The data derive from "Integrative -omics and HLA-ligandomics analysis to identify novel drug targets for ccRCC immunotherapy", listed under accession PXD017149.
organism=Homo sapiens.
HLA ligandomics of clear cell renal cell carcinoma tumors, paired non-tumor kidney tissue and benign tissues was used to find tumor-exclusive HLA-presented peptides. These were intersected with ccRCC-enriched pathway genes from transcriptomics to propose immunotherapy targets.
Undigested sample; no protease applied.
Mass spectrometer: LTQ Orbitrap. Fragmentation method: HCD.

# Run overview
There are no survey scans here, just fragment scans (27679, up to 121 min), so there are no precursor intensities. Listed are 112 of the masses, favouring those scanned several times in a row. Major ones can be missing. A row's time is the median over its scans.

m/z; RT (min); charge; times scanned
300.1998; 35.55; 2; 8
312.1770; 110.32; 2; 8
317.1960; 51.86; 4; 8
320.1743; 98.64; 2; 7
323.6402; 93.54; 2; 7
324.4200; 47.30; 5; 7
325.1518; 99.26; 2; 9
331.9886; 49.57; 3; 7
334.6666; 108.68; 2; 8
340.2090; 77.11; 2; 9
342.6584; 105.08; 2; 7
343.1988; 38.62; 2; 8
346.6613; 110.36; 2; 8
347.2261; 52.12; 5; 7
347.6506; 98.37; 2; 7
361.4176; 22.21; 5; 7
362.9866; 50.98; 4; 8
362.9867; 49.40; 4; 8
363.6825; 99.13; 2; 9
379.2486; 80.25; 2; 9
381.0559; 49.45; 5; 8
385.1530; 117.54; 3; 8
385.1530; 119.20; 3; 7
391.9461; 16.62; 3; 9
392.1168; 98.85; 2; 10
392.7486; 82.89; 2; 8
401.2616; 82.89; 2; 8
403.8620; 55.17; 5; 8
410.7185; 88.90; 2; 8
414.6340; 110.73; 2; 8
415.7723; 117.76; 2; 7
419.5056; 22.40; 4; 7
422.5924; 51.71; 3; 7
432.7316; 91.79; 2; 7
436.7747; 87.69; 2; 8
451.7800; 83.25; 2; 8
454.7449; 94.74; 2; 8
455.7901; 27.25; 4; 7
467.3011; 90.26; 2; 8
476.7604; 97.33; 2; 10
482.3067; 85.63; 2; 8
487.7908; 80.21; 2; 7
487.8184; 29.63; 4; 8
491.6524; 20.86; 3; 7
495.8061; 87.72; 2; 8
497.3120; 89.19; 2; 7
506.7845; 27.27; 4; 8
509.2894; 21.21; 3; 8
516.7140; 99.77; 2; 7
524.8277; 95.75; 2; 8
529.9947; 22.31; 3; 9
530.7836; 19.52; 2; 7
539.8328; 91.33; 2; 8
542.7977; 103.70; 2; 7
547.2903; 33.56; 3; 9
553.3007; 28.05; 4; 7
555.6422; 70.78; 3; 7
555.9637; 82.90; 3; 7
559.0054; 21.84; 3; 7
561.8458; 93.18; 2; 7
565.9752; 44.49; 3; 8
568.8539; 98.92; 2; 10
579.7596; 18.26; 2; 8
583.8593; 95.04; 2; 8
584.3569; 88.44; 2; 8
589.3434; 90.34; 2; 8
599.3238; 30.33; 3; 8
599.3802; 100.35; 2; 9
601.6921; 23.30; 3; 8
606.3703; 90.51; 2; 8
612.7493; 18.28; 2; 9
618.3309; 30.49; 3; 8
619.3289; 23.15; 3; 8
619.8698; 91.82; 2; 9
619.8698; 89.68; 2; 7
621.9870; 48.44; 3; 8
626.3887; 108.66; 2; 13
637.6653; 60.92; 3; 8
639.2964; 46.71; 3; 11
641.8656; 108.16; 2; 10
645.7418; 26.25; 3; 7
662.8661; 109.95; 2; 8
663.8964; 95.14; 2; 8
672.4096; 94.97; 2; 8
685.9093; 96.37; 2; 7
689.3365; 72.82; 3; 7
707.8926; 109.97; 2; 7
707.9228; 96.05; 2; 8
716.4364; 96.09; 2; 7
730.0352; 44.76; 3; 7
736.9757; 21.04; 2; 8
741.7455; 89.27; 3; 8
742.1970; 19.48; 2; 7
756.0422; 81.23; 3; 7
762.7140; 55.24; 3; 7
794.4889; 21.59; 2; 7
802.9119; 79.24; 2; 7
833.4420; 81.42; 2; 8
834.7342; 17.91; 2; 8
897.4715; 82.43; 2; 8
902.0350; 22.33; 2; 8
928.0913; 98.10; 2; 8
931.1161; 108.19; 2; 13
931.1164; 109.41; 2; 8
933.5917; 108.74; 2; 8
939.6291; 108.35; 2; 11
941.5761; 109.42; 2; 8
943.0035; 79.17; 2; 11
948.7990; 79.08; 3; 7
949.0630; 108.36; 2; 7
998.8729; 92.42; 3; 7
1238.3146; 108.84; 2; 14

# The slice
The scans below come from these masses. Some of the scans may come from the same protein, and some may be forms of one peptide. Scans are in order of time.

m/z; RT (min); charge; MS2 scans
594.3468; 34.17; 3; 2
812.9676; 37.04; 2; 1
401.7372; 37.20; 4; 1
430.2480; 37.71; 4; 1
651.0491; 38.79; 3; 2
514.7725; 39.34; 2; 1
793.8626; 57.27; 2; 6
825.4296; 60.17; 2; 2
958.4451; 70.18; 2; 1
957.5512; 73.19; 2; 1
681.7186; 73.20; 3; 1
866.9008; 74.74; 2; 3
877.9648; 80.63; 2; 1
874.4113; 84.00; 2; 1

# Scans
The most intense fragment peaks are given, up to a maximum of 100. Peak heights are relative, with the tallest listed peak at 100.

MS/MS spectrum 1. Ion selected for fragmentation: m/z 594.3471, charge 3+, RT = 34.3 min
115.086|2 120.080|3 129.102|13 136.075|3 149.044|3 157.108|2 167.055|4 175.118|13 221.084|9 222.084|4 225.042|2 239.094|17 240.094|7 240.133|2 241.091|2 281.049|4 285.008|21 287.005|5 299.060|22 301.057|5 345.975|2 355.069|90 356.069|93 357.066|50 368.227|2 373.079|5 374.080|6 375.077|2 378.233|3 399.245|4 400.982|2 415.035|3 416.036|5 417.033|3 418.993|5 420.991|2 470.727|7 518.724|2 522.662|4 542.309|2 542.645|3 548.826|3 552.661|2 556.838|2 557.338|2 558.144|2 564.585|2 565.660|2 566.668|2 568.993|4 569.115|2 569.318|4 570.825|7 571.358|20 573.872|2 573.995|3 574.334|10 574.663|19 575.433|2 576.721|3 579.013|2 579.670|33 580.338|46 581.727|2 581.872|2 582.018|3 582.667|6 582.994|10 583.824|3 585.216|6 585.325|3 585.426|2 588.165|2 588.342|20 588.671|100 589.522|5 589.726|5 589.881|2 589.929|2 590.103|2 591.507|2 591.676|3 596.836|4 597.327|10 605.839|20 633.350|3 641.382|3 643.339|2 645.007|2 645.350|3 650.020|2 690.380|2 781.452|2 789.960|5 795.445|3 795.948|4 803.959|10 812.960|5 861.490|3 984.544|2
Assignment: RAGTVRRQAVDVSPLR [probable]
Ions assigned: 157.108 y1-H2O, 175.118 y1, 368.227 y3-NH3, 399.245 b7 2+, 542.309 y15 3+, 542.645 y15 3+ isotope, 570.825 y10 2+, 571.358 y5, 588.342 precursor-H2O 3+, 588.671 precursor-NH3 3+, 596.836 b11-H2O 2+, 597.327 b11-NH3 2+, 605.839 b11 2+, 641.382 b6, 690.380 b13-NH3 2+, 795.445 b15-NH3 2+, 795.948 b15-NH3 2+ isotope, 803.959 b15 2+, 812.960 y15 2+, 984.544 y9

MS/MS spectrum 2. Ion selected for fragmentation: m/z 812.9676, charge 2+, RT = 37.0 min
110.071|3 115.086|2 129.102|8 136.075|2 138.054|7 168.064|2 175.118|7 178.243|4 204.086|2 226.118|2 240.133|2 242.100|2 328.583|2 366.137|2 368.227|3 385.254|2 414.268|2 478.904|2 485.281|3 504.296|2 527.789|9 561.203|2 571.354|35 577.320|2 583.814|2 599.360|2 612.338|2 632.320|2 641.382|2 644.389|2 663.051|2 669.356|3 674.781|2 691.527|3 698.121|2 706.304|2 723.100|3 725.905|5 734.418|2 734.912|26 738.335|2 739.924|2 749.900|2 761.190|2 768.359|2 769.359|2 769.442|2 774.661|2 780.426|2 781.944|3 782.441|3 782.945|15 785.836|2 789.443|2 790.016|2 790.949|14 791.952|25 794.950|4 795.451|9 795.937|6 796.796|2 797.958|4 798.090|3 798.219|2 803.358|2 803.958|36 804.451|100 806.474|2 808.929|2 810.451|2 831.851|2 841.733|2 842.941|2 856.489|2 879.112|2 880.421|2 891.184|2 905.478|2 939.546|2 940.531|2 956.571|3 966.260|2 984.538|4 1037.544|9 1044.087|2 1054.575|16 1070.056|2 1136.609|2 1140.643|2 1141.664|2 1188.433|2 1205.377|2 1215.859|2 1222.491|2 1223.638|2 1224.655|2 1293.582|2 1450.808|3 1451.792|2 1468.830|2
Compared with scan 1, the neutral mass is about 156.10 Da lighter. Shared peaks include scan 1's y1, y5 and y9. Moved by the same mass, divided by the ion's charge: scan 1's b6 to 485.281 (b5 here), b11 2+ to 527.789 (b10 2+ here), b15 2+ to 725.905 (b14 2+ here).
Assignment: AGTVRRQAVDVSPLR [confident]
Ions assigned: 175.118 y1, 368.227 y3-NH3, 385.254 y3, 485.281 b5, 527.789 b10 2+, 571.354 y5, 577.320 b11 2+, 641.382 b6, 725.905 b14 2+, 739.924 y13-H2O 2+, 769.442 b7, 803.958 precursor-H2O 2+, 804.451 precursor-NH3 2+, 856.489 y8, 939.546 b9, 984.538 y9, 1037.544 b10-NH3, 1054.575 b10, 1136.609 b11-NH3, 1140.643 y10, 1223.638 b12-NH3, 1450.808 b14

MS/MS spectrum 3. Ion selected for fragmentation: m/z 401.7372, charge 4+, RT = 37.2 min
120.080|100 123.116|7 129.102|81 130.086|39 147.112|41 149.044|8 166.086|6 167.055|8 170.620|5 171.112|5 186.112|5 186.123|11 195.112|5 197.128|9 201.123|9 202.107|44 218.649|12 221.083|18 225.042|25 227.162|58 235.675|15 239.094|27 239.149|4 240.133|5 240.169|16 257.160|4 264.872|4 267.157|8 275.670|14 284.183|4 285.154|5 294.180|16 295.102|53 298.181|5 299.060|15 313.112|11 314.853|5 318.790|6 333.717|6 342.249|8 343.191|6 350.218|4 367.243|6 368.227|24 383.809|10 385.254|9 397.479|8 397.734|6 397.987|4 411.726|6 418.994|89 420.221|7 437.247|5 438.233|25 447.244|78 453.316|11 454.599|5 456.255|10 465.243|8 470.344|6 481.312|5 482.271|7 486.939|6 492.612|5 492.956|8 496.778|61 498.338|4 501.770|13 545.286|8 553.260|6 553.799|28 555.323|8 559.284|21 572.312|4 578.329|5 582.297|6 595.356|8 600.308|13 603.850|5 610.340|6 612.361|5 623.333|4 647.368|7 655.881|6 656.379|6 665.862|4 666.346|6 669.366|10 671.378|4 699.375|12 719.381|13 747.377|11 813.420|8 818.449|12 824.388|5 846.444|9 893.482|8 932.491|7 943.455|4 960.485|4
Assignment: KKQINVARLDGSFK [confident]
Ions assigned: 120.080 imm F, 129.102 b2 2+, 130.086 y1-NH3, 147.112 y1, 171.112 int(VA), 240.169 b2-NH3, 257.160 int(KQ), 285.154 int(NVA), 294.180 y2, 298.181 b5-NH3 2+, 367.243 b3-H2O, 368.227 b3-NH3, 385.254 b3, 397.479 precursor-NH3 4+, 411.726 y7 2+, 420.221 y4-H2O, 438.233 y4, 447.244 y8 2+, 456.255 int(ARLD), 470.344 a4, 481.312 b4-NH3, 492.612 y13 3+, 496.778 y9 2+, 498.338 b4, 545.286 y10-NH3 2+, 553.260 y5, 553.799 y10 2+, 595.356 b5-NH3, 603.850 b11-NH3 2+, 610.340 y11 2+, 612.361 b11 2+, 647.368 b12-NH3 2+, 655.881 b12 2+, 656.379 b12 2+ isotope, 665.862 y12-NH3 2+, 666.346 y6, 893.482 y8

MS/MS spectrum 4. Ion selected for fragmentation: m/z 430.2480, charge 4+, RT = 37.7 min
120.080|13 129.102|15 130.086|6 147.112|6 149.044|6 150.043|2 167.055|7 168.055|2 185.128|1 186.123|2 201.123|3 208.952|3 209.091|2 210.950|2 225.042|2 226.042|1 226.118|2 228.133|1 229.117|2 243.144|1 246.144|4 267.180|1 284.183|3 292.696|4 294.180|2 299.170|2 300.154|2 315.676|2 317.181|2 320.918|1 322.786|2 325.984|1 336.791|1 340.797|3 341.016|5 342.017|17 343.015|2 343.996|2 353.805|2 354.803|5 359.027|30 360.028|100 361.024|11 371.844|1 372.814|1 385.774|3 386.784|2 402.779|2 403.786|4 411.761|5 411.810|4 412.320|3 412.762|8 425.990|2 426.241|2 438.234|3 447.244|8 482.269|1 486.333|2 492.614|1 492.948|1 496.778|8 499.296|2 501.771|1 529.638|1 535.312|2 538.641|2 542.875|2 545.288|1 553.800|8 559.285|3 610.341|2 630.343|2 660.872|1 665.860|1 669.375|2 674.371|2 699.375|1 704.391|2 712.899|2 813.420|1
Relative to scan 3, this peptide measures about 114.04 Da heavier. The peaks in common include scan 3's y1, y2, y4, y8 2+, y9 2+, y10 2+, y11 2+ and y13 3+. Shifted by that mass, divided by the ion's charge: scan 3's b2 2+ to 186.123 (b3 2+ here), b3 to 499.296 (b4 here), b12 2+ to 712.899 (b13 2+ here).
Assignment: NKKQINVARLDGSFK [confident]
Ions assigned: 120.080 imm F, 129.102 y1-H2O, 130.086 y1-NH3, 147.112 y1, 186.123 b3 2+, 226.118 b2-NH3, 243.144 b2, 294.180 y2, 425.990 precursor-NH3 4+, 426.241 precursor-NH3 4+ isotope, 438.234 y4, 447.244 y8 2+, 482.269 b4-NH3, 492.614 y13 3+, 492.948 y13 3+ isotope, 496.778 y9 2+, 499.296 b4, 535.312 y14 3+, 545.288 y10-NH3 2+, 553.800 y10 2+, 610.341 y11 2+, 660.872 b12-NH3 2+, 665.860 y12-NH3 2+, 674.371 y12 2+, 704.391 b13-NH3 2+, 712.899 b13 2+

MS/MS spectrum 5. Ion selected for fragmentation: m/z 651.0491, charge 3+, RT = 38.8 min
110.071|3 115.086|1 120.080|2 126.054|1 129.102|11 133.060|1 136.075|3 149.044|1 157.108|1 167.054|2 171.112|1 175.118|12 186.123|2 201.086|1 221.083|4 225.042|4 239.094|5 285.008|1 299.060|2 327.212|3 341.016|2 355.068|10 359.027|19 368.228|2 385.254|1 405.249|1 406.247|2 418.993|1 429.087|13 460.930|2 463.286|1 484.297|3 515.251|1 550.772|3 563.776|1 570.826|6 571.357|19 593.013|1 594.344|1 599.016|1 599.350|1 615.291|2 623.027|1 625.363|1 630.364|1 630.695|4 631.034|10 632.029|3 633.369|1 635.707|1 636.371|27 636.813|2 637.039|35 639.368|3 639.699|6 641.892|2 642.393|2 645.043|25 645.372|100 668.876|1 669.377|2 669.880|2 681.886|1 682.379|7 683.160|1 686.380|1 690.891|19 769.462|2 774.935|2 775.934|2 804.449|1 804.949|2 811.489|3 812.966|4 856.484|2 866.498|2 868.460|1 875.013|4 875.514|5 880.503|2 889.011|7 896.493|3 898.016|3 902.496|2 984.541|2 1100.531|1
Compared with scan 1, this peptide measures about 170.11 Da heavier. Shared peaks include scan 1's y1, y5, y9, y10 2+ and y15 2+. Moved by the same mass, divided by the ion's charge: scan 1's b6 to 811.489 (b8 here), b7 2+ to 484.297 (b9 2+ here), b11 2+ to 690.891 (b13 2+ here), b15 2+ to 889.011 (b17 2+ here).
Assignment: IGRAGTVRRQAVDVSPLR [confident]
Ions assigned: 157.108 y1-H2O, 171.112 b2, 175.118 y1, 327.212 b3, 368.228 y3-NH3, 385.254 y3, 406.247 b8 2+, 484.297 b9 2+, 570.826 y10 2+, 571.357 y5, 594.344 y16 3+, 645.043 precursor-H2O 3+, 645.372 precursor-NH3 3+, 681.886 b13-H2O 2+, 682.379 b13-NH3 2+, 686.380 y6, 690.891 b13 2+, 774.935 b15-H2O 2+, 804.449 y15-NH3 2+, 804.949 y15-NH3 2+ isotope, 811.489 b8, 812.966 y15 2+, 856.484 y8, 880.503 b17-NH3 2+, 889.011 b17 2+, 984.541 y9

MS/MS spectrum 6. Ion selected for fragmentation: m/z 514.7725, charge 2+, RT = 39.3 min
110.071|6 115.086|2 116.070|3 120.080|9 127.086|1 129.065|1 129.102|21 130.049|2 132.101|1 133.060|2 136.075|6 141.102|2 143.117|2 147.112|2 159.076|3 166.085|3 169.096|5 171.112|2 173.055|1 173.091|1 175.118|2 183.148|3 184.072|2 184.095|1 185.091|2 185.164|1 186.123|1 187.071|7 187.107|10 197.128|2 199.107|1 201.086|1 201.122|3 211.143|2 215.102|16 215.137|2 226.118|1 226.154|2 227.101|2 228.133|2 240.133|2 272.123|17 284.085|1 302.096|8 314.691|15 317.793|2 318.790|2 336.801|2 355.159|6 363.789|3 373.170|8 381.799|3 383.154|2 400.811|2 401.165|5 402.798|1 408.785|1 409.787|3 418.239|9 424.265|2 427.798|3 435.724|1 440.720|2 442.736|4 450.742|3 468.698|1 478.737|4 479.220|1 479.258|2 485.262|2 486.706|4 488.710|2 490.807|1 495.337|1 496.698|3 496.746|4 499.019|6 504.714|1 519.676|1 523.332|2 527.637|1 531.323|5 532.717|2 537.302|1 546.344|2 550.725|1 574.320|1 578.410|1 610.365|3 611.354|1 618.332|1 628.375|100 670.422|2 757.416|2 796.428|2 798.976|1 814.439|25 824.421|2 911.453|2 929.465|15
Assignment: VDGEPLGRVS [probable]
Ions assigned: 143.117 int(LG-CO), 159.076 int(GE-CO), 171.112 int(LG), 173.055 int(DG), 183.148 int(PL-CO), 187.071 int(GE), 187.107 a2, 199.107 int(EP-CO), 211.143 int(PL), 215.102 b2, 227.101 int(EP), 272.123 b3, 284.085 int(DGE-H2O), 302.096 int(DGE), 314.691 y6 2+, 373.170 a4, 383.154 b4-H2O, 401.165 b4, 418.239 y4, 424.265 int(PLGR), 523.332 int(PLGRV), 531.323 y5, 610.365 y6-H2O, 611.354 y6-NH3, 628.375 y6, 757.416 y7, 796.428 y8-H2O, 814.439 y8, 824.421 b8, 911.453 y9-H2O, 929.465 y9

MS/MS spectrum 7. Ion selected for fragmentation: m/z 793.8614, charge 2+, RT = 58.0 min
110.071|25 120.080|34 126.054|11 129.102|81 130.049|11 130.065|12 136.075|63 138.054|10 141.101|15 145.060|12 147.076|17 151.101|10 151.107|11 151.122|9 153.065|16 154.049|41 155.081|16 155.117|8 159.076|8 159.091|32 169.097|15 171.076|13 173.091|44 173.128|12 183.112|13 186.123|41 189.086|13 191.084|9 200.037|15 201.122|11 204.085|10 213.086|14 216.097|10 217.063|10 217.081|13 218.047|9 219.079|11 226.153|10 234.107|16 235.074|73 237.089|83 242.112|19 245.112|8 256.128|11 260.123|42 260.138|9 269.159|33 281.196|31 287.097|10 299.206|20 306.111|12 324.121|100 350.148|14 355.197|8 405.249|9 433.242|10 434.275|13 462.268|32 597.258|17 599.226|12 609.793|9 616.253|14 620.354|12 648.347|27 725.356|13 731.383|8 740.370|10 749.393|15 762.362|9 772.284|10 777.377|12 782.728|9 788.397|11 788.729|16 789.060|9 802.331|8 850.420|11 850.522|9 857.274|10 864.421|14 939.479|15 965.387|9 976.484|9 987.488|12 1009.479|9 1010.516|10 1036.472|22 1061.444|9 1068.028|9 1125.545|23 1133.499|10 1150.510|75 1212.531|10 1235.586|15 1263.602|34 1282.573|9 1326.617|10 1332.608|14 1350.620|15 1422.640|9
Assignment: GKLYWTDGDNISM[+15.9949]A [confident]
Ions assigned: 136.075 imm Y, 159.091 imm W, 169.097 b2-NH3, 173.091 y2-CH4SO, 186.123 b2, 219.079 y2-H2O, 237.089 y2, 260.123 y3-CH4SO, 281.196 b3-H2O, 287.097 int(GDN), 299.206 b3, 306.111 y3-H2O, 324.121 y3, 405.249 int(KLY), 434.275 a4, 462.268 b4, 620.354 a5, 648.347 b5, 731.383 b6-H2O, 749.393 b6, 864.421 b7, 1036.472 b9, 1061.444 y10-CH4SO, 1150.510 b10, 1263.602 b11, 1332.608 b12-H2O, 1350.620 b12

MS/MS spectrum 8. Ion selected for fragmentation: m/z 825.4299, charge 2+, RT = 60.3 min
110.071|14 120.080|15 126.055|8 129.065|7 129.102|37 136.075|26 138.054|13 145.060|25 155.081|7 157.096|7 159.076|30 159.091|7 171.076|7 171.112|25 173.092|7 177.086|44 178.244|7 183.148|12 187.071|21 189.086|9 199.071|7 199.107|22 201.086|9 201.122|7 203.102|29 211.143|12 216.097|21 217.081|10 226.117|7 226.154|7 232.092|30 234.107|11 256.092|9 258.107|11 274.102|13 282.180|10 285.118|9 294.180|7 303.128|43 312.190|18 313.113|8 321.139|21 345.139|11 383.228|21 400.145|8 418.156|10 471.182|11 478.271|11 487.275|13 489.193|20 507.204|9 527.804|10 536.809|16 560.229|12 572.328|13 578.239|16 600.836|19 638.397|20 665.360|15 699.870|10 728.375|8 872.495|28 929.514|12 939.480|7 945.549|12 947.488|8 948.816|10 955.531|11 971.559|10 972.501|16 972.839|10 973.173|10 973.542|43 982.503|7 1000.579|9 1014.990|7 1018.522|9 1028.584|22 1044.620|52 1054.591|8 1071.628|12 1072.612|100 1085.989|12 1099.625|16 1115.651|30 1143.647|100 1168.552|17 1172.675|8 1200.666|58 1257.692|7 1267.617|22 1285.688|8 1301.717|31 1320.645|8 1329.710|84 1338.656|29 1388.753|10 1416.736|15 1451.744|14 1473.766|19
Assignment: TPIAVRFSTVAGESGSA [confident]
Ions assigned: 120.080 imm F, 129.065 int(AG), 145.060 int(SG), 159.076 y2-H2O, 171.076 int(ST-H2O), 171.112 a2, 177.086 y2, 183.148 int(PI-CO), 187.071 int(GE), 189.086 int(ST), 199.071 int(ES-H2O), 199.107 b2, 201.122 int(TV), 211.143 int(PI), 216.097 y3-H2O, 217.081 int(ES), 232.092 int(SGS), 234.107 y3, 256.092 int(GES-H2O), 258.107 int(AGE), 274.102 int(GES), 282.180 int(PIA), 294.180 b3-H2O, 303.128 y4-H2O, 312.190 b3, 321.139 y4, 345.139 int(AGES), 383.228 b4, 478.271 b9-H2O 2+, 487.275 b9 2+, 489.193 y6-H2O, 507.204 y6, 527.804 b10-H2O 2+, 536.809 b10 2+, 560.229 y7-H2O, 572.328 b11 2+, 578.239 y7, 600.836 b12 2+, 638.397 b6, 665.360 b13 2+, 699.870 b14-H2O 2+, 728.375 b15-H2O 2+, 872.495 b8, 945.549 a9, 955.531 b9-H2O, 973.542 b9, 1044.620 a10, 1054.591 b10-H2O, 1072.612 b10, 1115.651 a11, 1143.647 b11, 1168.552 y12, 1172.675 a12, 1200.666 b12, 1267.617 y13, 1301.717 a13, 1320.645 y14-H2O, 1329.710 b13, 1338.656 y14, 1388.753 a14, 1416.736 b14, 1451.744 y15, 1473.766 b15

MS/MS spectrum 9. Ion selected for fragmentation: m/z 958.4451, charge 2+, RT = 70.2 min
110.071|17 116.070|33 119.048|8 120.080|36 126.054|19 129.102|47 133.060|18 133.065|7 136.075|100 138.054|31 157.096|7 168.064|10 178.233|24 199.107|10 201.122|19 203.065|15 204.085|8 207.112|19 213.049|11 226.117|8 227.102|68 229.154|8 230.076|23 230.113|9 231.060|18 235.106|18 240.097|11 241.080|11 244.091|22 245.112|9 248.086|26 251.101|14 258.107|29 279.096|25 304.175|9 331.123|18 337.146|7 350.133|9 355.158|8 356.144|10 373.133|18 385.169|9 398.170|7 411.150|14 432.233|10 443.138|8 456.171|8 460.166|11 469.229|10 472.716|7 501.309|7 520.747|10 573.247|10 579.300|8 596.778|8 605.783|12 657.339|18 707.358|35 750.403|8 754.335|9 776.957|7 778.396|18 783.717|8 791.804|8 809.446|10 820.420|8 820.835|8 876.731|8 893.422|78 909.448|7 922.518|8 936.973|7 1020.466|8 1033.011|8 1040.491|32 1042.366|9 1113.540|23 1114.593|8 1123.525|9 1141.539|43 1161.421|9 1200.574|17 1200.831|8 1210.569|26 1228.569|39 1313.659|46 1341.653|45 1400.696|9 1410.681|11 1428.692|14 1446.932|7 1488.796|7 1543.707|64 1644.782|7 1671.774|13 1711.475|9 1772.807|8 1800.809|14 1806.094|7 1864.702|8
Assignment: FRQFQADFTSLSDQEP [confident]
Ions assigned: 116.070 y1, 120.080 imm F, 227.102 y2-H2O, 245.112 y2, 304.175 b2, 331.123 int(SDQ), 355.158 y3-H2O, 356.144 y3-NH3, 373.133 int(DQE), 432.233 b3, 460.166 int(SDQE), 520.747 b8 2+, 579.300 b4, 605.783 b10-H2O 2+, 707.358 b5, 750.403 a6, 778.396 b6, 893.422 b7, 1040.491 b8, 1113.540 a9, 1123.525 b9-H2O, 1141.539 b9, 1200.574 a10, 1210.569 b10-H2O, 1228.569 b10, 1313.659 a11, 1341.653 b11, 1400.696 a12, 1410.681 b12-H2O, 1428.692 b12, 1543.707 b13, 1671.774 b14, 1772.807 a15, 1800.809 b15

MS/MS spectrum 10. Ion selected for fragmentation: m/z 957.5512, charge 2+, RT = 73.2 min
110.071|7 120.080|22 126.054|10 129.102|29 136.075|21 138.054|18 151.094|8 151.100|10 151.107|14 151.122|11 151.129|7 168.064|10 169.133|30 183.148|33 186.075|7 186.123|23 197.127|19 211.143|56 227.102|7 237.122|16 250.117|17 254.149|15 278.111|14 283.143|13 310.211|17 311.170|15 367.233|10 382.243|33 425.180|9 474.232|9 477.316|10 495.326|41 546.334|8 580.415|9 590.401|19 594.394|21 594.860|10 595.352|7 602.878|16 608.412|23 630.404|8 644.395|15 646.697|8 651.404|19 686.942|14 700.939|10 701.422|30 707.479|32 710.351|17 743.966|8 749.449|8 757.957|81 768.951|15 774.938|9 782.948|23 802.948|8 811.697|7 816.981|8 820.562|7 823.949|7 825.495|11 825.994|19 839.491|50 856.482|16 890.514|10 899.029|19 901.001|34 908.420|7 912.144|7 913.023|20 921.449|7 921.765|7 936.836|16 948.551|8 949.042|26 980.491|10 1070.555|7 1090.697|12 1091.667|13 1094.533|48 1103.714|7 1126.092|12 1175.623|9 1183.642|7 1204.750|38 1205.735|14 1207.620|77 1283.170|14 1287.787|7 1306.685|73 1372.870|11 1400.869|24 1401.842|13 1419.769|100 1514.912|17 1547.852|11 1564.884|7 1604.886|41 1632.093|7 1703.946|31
Assignment: IPVGKLVLNRNPVNYFA [confident]
Ions assigned: 120.080 imm F, 136.075 imm Y, 169.133 int(PV-CO), 183.148 a2, 186.123 int(GK), 197.127 int(PV), 211.143 b2, 237.122 y2, 250.117 int(NY-CO), 254.149 int(PVG), 278.111 int(NY), 310.211 b3, 311.170 int(NPV), 367.233 b4, 382.243 int(PVGK), 425.180 int(NYF), 474.232 int(PVNY), 477.316 b5-H2O, 495.326 b5, 580.415 a6, 590.401 b6-H2O, 594.394 int(PVGKLV), 602.878 b11 2+, 608.412 b6, 651.404 b12 2+, 700.939 b13 2+, 707.479 b7, 710.351 y6, 749.449 b14-NH3 2+, 757.957 b14 2+, 802.948 y14 2+, 820.562 b8, 839.491 b15 2+, 901.001 y16 2+, 913.023 b16 2+, 948.551 precursor-H2O 2+, 949.042 precursor-NH3 2+, 980.491 y8, 1090.697 b10, 1094.533 y9, 1204.750 b11, 1207.620 y10, 1306.685 y11, 1372.870 a13, 1400.869 b13, 1419.769 y12, 1514.912 b14, 1547.852 y13, 1604.886 y14, 1703.946 y15

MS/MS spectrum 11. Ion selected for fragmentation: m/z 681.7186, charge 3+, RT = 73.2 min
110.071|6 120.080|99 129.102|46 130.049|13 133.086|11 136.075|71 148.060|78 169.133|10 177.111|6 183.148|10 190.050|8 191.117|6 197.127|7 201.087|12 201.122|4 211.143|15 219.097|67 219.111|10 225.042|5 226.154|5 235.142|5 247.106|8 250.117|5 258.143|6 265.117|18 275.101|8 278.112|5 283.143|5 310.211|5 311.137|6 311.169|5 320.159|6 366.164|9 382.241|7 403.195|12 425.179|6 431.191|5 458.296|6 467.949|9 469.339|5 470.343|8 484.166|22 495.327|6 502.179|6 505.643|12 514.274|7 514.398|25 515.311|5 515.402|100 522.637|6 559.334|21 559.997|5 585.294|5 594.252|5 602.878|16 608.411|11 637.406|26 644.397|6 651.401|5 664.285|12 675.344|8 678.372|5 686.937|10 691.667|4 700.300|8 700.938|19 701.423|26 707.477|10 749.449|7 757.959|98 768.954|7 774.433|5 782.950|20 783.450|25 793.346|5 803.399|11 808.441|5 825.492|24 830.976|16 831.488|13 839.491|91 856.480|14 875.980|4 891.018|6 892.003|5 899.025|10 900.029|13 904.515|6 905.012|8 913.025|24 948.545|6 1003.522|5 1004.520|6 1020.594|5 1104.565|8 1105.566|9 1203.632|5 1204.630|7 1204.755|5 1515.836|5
Compared with scan 10, this peptide measures about 129.05 Da heavier. Shared peaks include that scan's b7, b11, b11 2+, b12 2+, b13 2+, b14 2+, b15 2+ and b16 2+. Shifted by that mass: that scan's y2 to 366.164 (y3 here).
Assignment: IPVGKLVLNRNPVNYFAE [confident]
Ions assigned: 120.080 imm F, 130.049 y1-H2O, 136.075 imm Y, 148.060 y1, 169.133 int(PV-CO), 183.148 a2, 191.117 int(FA-CO), 197.127 int(PV), 201.087 y2-H2O, 211.143 b2, 219.097 y2, 219.111 int(FA), 250.117 int(NY-CO), 278.112 int(NY), 283.143 int(YF-CO), 310.211 b3, 311.137 int(YF), 311.169 int(NPV), 366.164 y3, 382.241 int(PVGK), 425.179 int(NYF), 495.327 b5, 602.878 b11 2+, 608.411 b6, 651.401 b12 2+, 700.938 b13 2+, 707.477 b7, 749.449 b14-NH3 2+, 757.959 b14 2+, 830.976 b15-NH3 2+, 839.491 b15 2+, 904.515 b16-NH3 2+, 905.012 b16-NH3 2+ isotope, 913.025 b16 2+, 948.545 b17 2+, 1204.755 b11
Probable second peptide in the scan: EYGVYVKVTSIQDWVQK/3 at m/z 681.36, with 675.344 y5, 803.399 y6, 1003.522 y8, 1104.565 y9, 1203.632 y10

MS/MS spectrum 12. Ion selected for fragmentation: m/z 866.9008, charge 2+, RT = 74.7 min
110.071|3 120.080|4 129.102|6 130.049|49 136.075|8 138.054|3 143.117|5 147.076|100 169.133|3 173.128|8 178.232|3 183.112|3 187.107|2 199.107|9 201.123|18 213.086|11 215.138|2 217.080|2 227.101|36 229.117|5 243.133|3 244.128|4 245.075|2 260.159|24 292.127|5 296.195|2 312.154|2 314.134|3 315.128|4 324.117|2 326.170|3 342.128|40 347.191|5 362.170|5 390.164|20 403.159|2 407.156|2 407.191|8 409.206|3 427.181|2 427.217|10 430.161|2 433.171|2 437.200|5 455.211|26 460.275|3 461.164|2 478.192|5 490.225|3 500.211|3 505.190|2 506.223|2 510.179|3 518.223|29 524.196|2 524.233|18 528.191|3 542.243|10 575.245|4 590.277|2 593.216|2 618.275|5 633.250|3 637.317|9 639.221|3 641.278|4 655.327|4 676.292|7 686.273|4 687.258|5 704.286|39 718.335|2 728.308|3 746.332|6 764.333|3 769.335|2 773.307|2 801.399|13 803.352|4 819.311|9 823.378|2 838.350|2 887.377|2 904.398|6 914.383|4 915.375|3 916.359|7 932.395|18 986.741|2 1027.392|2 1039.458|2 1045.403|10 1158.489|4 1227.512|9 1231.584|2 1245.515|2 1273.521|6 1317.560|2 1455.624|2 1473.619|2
Assignment: DLPEYQGEPDEISIQ [confident]
Ions assigned: 130.049 y1-NH3, 136.075 imm Y, 147.076 y1, 199.107 int(PE-CO), 201.123 a2, 213.086 int(PD), 217.080 int(DE-CO), 227.101 int(PE), 229.117 b2, 243.133 y2-NH3, 245.075 int(DE), 260.159 y2, 292.127 int(YQ), 315.128 int(QGE), 324.117 int(EPD-H2O), 326.170 b3, 342.128 int(EPD), 347.191 y3, 390.164 int(PEY), 427.217 a4, 437.200 b4-H2O, 455.211 b4, 460.275 y4, 478.192 int(EYQG), 518.223 int(PEYQ), 542.243 int(PDEIS), 575.245 int(PEYQG), 590.277 a5, 618.275 b5, 655.327 int(PDEISI), 704.286 int(PEYQGE), 718.335 a6, 746.332 b6, 801.399 y7, 803.352 b7, 904.398 a8, 914.383 b8-H2O, 915.375 b8-NH3, 932.395 b8, 1245.515 a11, 1273.521 b11, 1455.624 b13-H2O, 1473.619 b13

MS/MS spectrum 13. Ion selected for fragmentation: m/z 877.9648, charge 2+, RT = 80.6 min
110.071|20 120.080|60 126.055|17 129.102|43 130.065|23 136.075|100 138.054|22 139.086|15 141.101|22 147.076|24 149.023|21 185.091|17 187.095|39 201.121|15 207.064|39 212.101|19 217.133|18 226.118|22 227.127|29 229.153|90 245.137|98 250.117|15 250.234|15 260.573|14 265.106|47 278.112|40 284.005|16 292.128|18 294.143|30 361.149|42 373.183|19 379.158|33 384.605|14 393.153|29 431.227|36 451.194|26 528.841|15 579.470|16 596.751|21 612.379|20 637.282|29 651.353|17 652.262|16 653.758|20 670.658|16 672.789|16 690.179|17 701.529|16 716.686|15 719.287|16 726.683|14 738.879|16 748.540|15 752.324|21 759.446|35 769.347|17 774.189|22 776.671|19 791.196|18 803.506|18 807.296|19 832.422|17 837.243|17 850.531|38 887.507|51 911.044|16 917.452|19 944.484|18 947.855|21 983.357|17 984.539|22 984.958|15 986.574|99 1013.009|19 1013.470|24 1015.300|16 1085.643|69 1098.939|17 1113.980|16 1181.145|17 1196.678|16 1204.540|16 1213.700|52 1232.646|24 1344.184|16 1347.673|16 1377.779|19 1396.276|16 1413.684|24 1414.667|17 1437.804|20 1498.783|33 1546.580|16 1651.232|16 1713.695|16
Assignment: YNTYQVVQFNRLPL [confident]
Ions assigned: 120.080 imm F, 136.075 imm Y, 229.153 y2, 250.117 a2, 278.112 b2, 361.149 b3-H2O, 379.158 b3, 612.379 y5, 752.324 b6-NH3, 759.446 y6, 769.347 b6, 887.507 y7, 986.574 y8, 1085.643 y9, 1196.678 y10-NH3, 1213.700 y10, 1413.684 b11

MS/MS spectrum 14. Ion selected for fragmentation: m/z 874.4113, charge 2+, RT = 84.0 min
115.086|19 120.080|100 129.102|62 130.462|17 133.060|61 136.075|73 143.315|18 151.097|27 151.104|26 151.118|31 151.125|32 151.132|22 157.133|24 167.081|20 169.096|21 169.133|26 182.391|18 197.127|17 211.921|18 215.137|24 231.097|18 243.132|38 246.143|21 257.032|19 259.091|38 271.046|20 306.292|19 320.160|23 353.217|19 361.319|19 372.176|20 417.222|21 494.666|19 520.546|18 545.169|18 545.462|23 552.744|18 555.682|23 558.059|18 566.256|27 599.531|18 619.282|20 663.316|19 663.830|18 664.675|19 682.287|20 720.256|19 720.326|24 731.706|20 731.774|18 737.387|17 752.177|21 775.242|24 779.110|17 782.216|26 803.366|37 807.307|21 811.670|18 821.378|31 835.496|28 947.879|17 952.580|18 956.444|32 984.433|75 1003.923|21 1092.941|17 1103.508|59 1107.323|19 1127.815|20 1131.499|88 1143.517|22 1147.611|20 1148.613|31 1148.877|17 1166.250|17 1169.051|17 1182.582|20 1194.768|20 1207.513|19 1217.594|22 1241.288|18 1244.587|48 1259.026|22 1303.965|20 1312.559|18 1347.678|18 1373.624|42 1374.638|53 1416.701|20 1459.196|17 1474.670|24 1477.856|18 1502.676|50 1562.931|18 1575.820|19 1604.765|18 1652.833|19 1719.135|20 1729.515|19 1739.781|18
Assignment: REDFATTYFLEELN [confident]
Ions assigned: 120.080 imm F, 133.060 y1, 136.075 imm Y, 246.143 y2, 320.160 int(FAT), 372.176 int(LEE), 566.256 b9 2+, 619.282 b5, 720.326 b6, 803.366 b7-H2O, 821.378 b7, 956.444 a8, 984.433 b8, 1103.508 a9, 1131.499 b9, 1244.587 b10, 1373.624 b11, 1374.638 b11 isotope, 1474.670 a12, 1502.676 b12

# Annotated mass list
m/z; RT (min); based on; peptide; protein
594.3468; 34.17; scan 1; RAGTVRRQAVDVSPLR; RPS5
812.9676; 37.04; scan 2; AGTVRRQAVDVSPLR; RPS5
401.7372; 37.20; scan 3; KKQINVARLDGSFK; LRP1
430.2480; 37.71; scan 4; NKKQINVARLDGSFK; LRP1
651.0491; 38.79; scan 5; IGRAGTVRRQAVDVSPLR; RPS5
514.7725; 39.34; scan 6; VDGEPLGRVS; -
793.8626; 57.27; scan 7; GKLYWTDGDNISM[+15.9949]A; LRP1
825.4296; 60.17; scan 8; TPIAVRFSTVAGESGSA; CAT
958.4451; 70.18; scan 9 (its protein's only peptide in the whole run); FRQFQADFTSLSDQEP; SERPINE1 (rests on one peptide)
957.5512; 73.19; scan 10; IPVGKLVLNRNPVNYFA; CAT
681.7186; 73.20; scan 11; IPVGKLVLNRNPVNYFAE; CAT
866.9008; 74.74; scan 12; DLPEYQGEPDEISIQ; ITPA
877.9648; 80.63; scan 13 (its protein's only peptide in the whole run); YNTYQVVQFNRLPL; LAMTOR3 (rests on one peptide)
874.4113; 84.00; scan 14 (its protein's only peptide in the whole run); REDFATTYFLEELN; PODN (rests on one peptide)

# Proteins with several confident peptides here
- Scans 1, 2 and 5: 3 peptides of Small ribosomal subunit protein uS7 (RPS5, P46782). These scans cover residues 128-145 of its 204 residues.
- Scans 3, 4 and 7: 3 peptides of Prolow-density lipoprotein receptor-related protein 1 (LRP1, Q07954). These scans cover residues 1680-1694 and 1714-1727 of its 4544 residues.
- Scans 8, 10 and 11: 3 peptides of Catalase (CAT, P04040). These scans cover residues 107-123 and 311-328 of its 527 residues.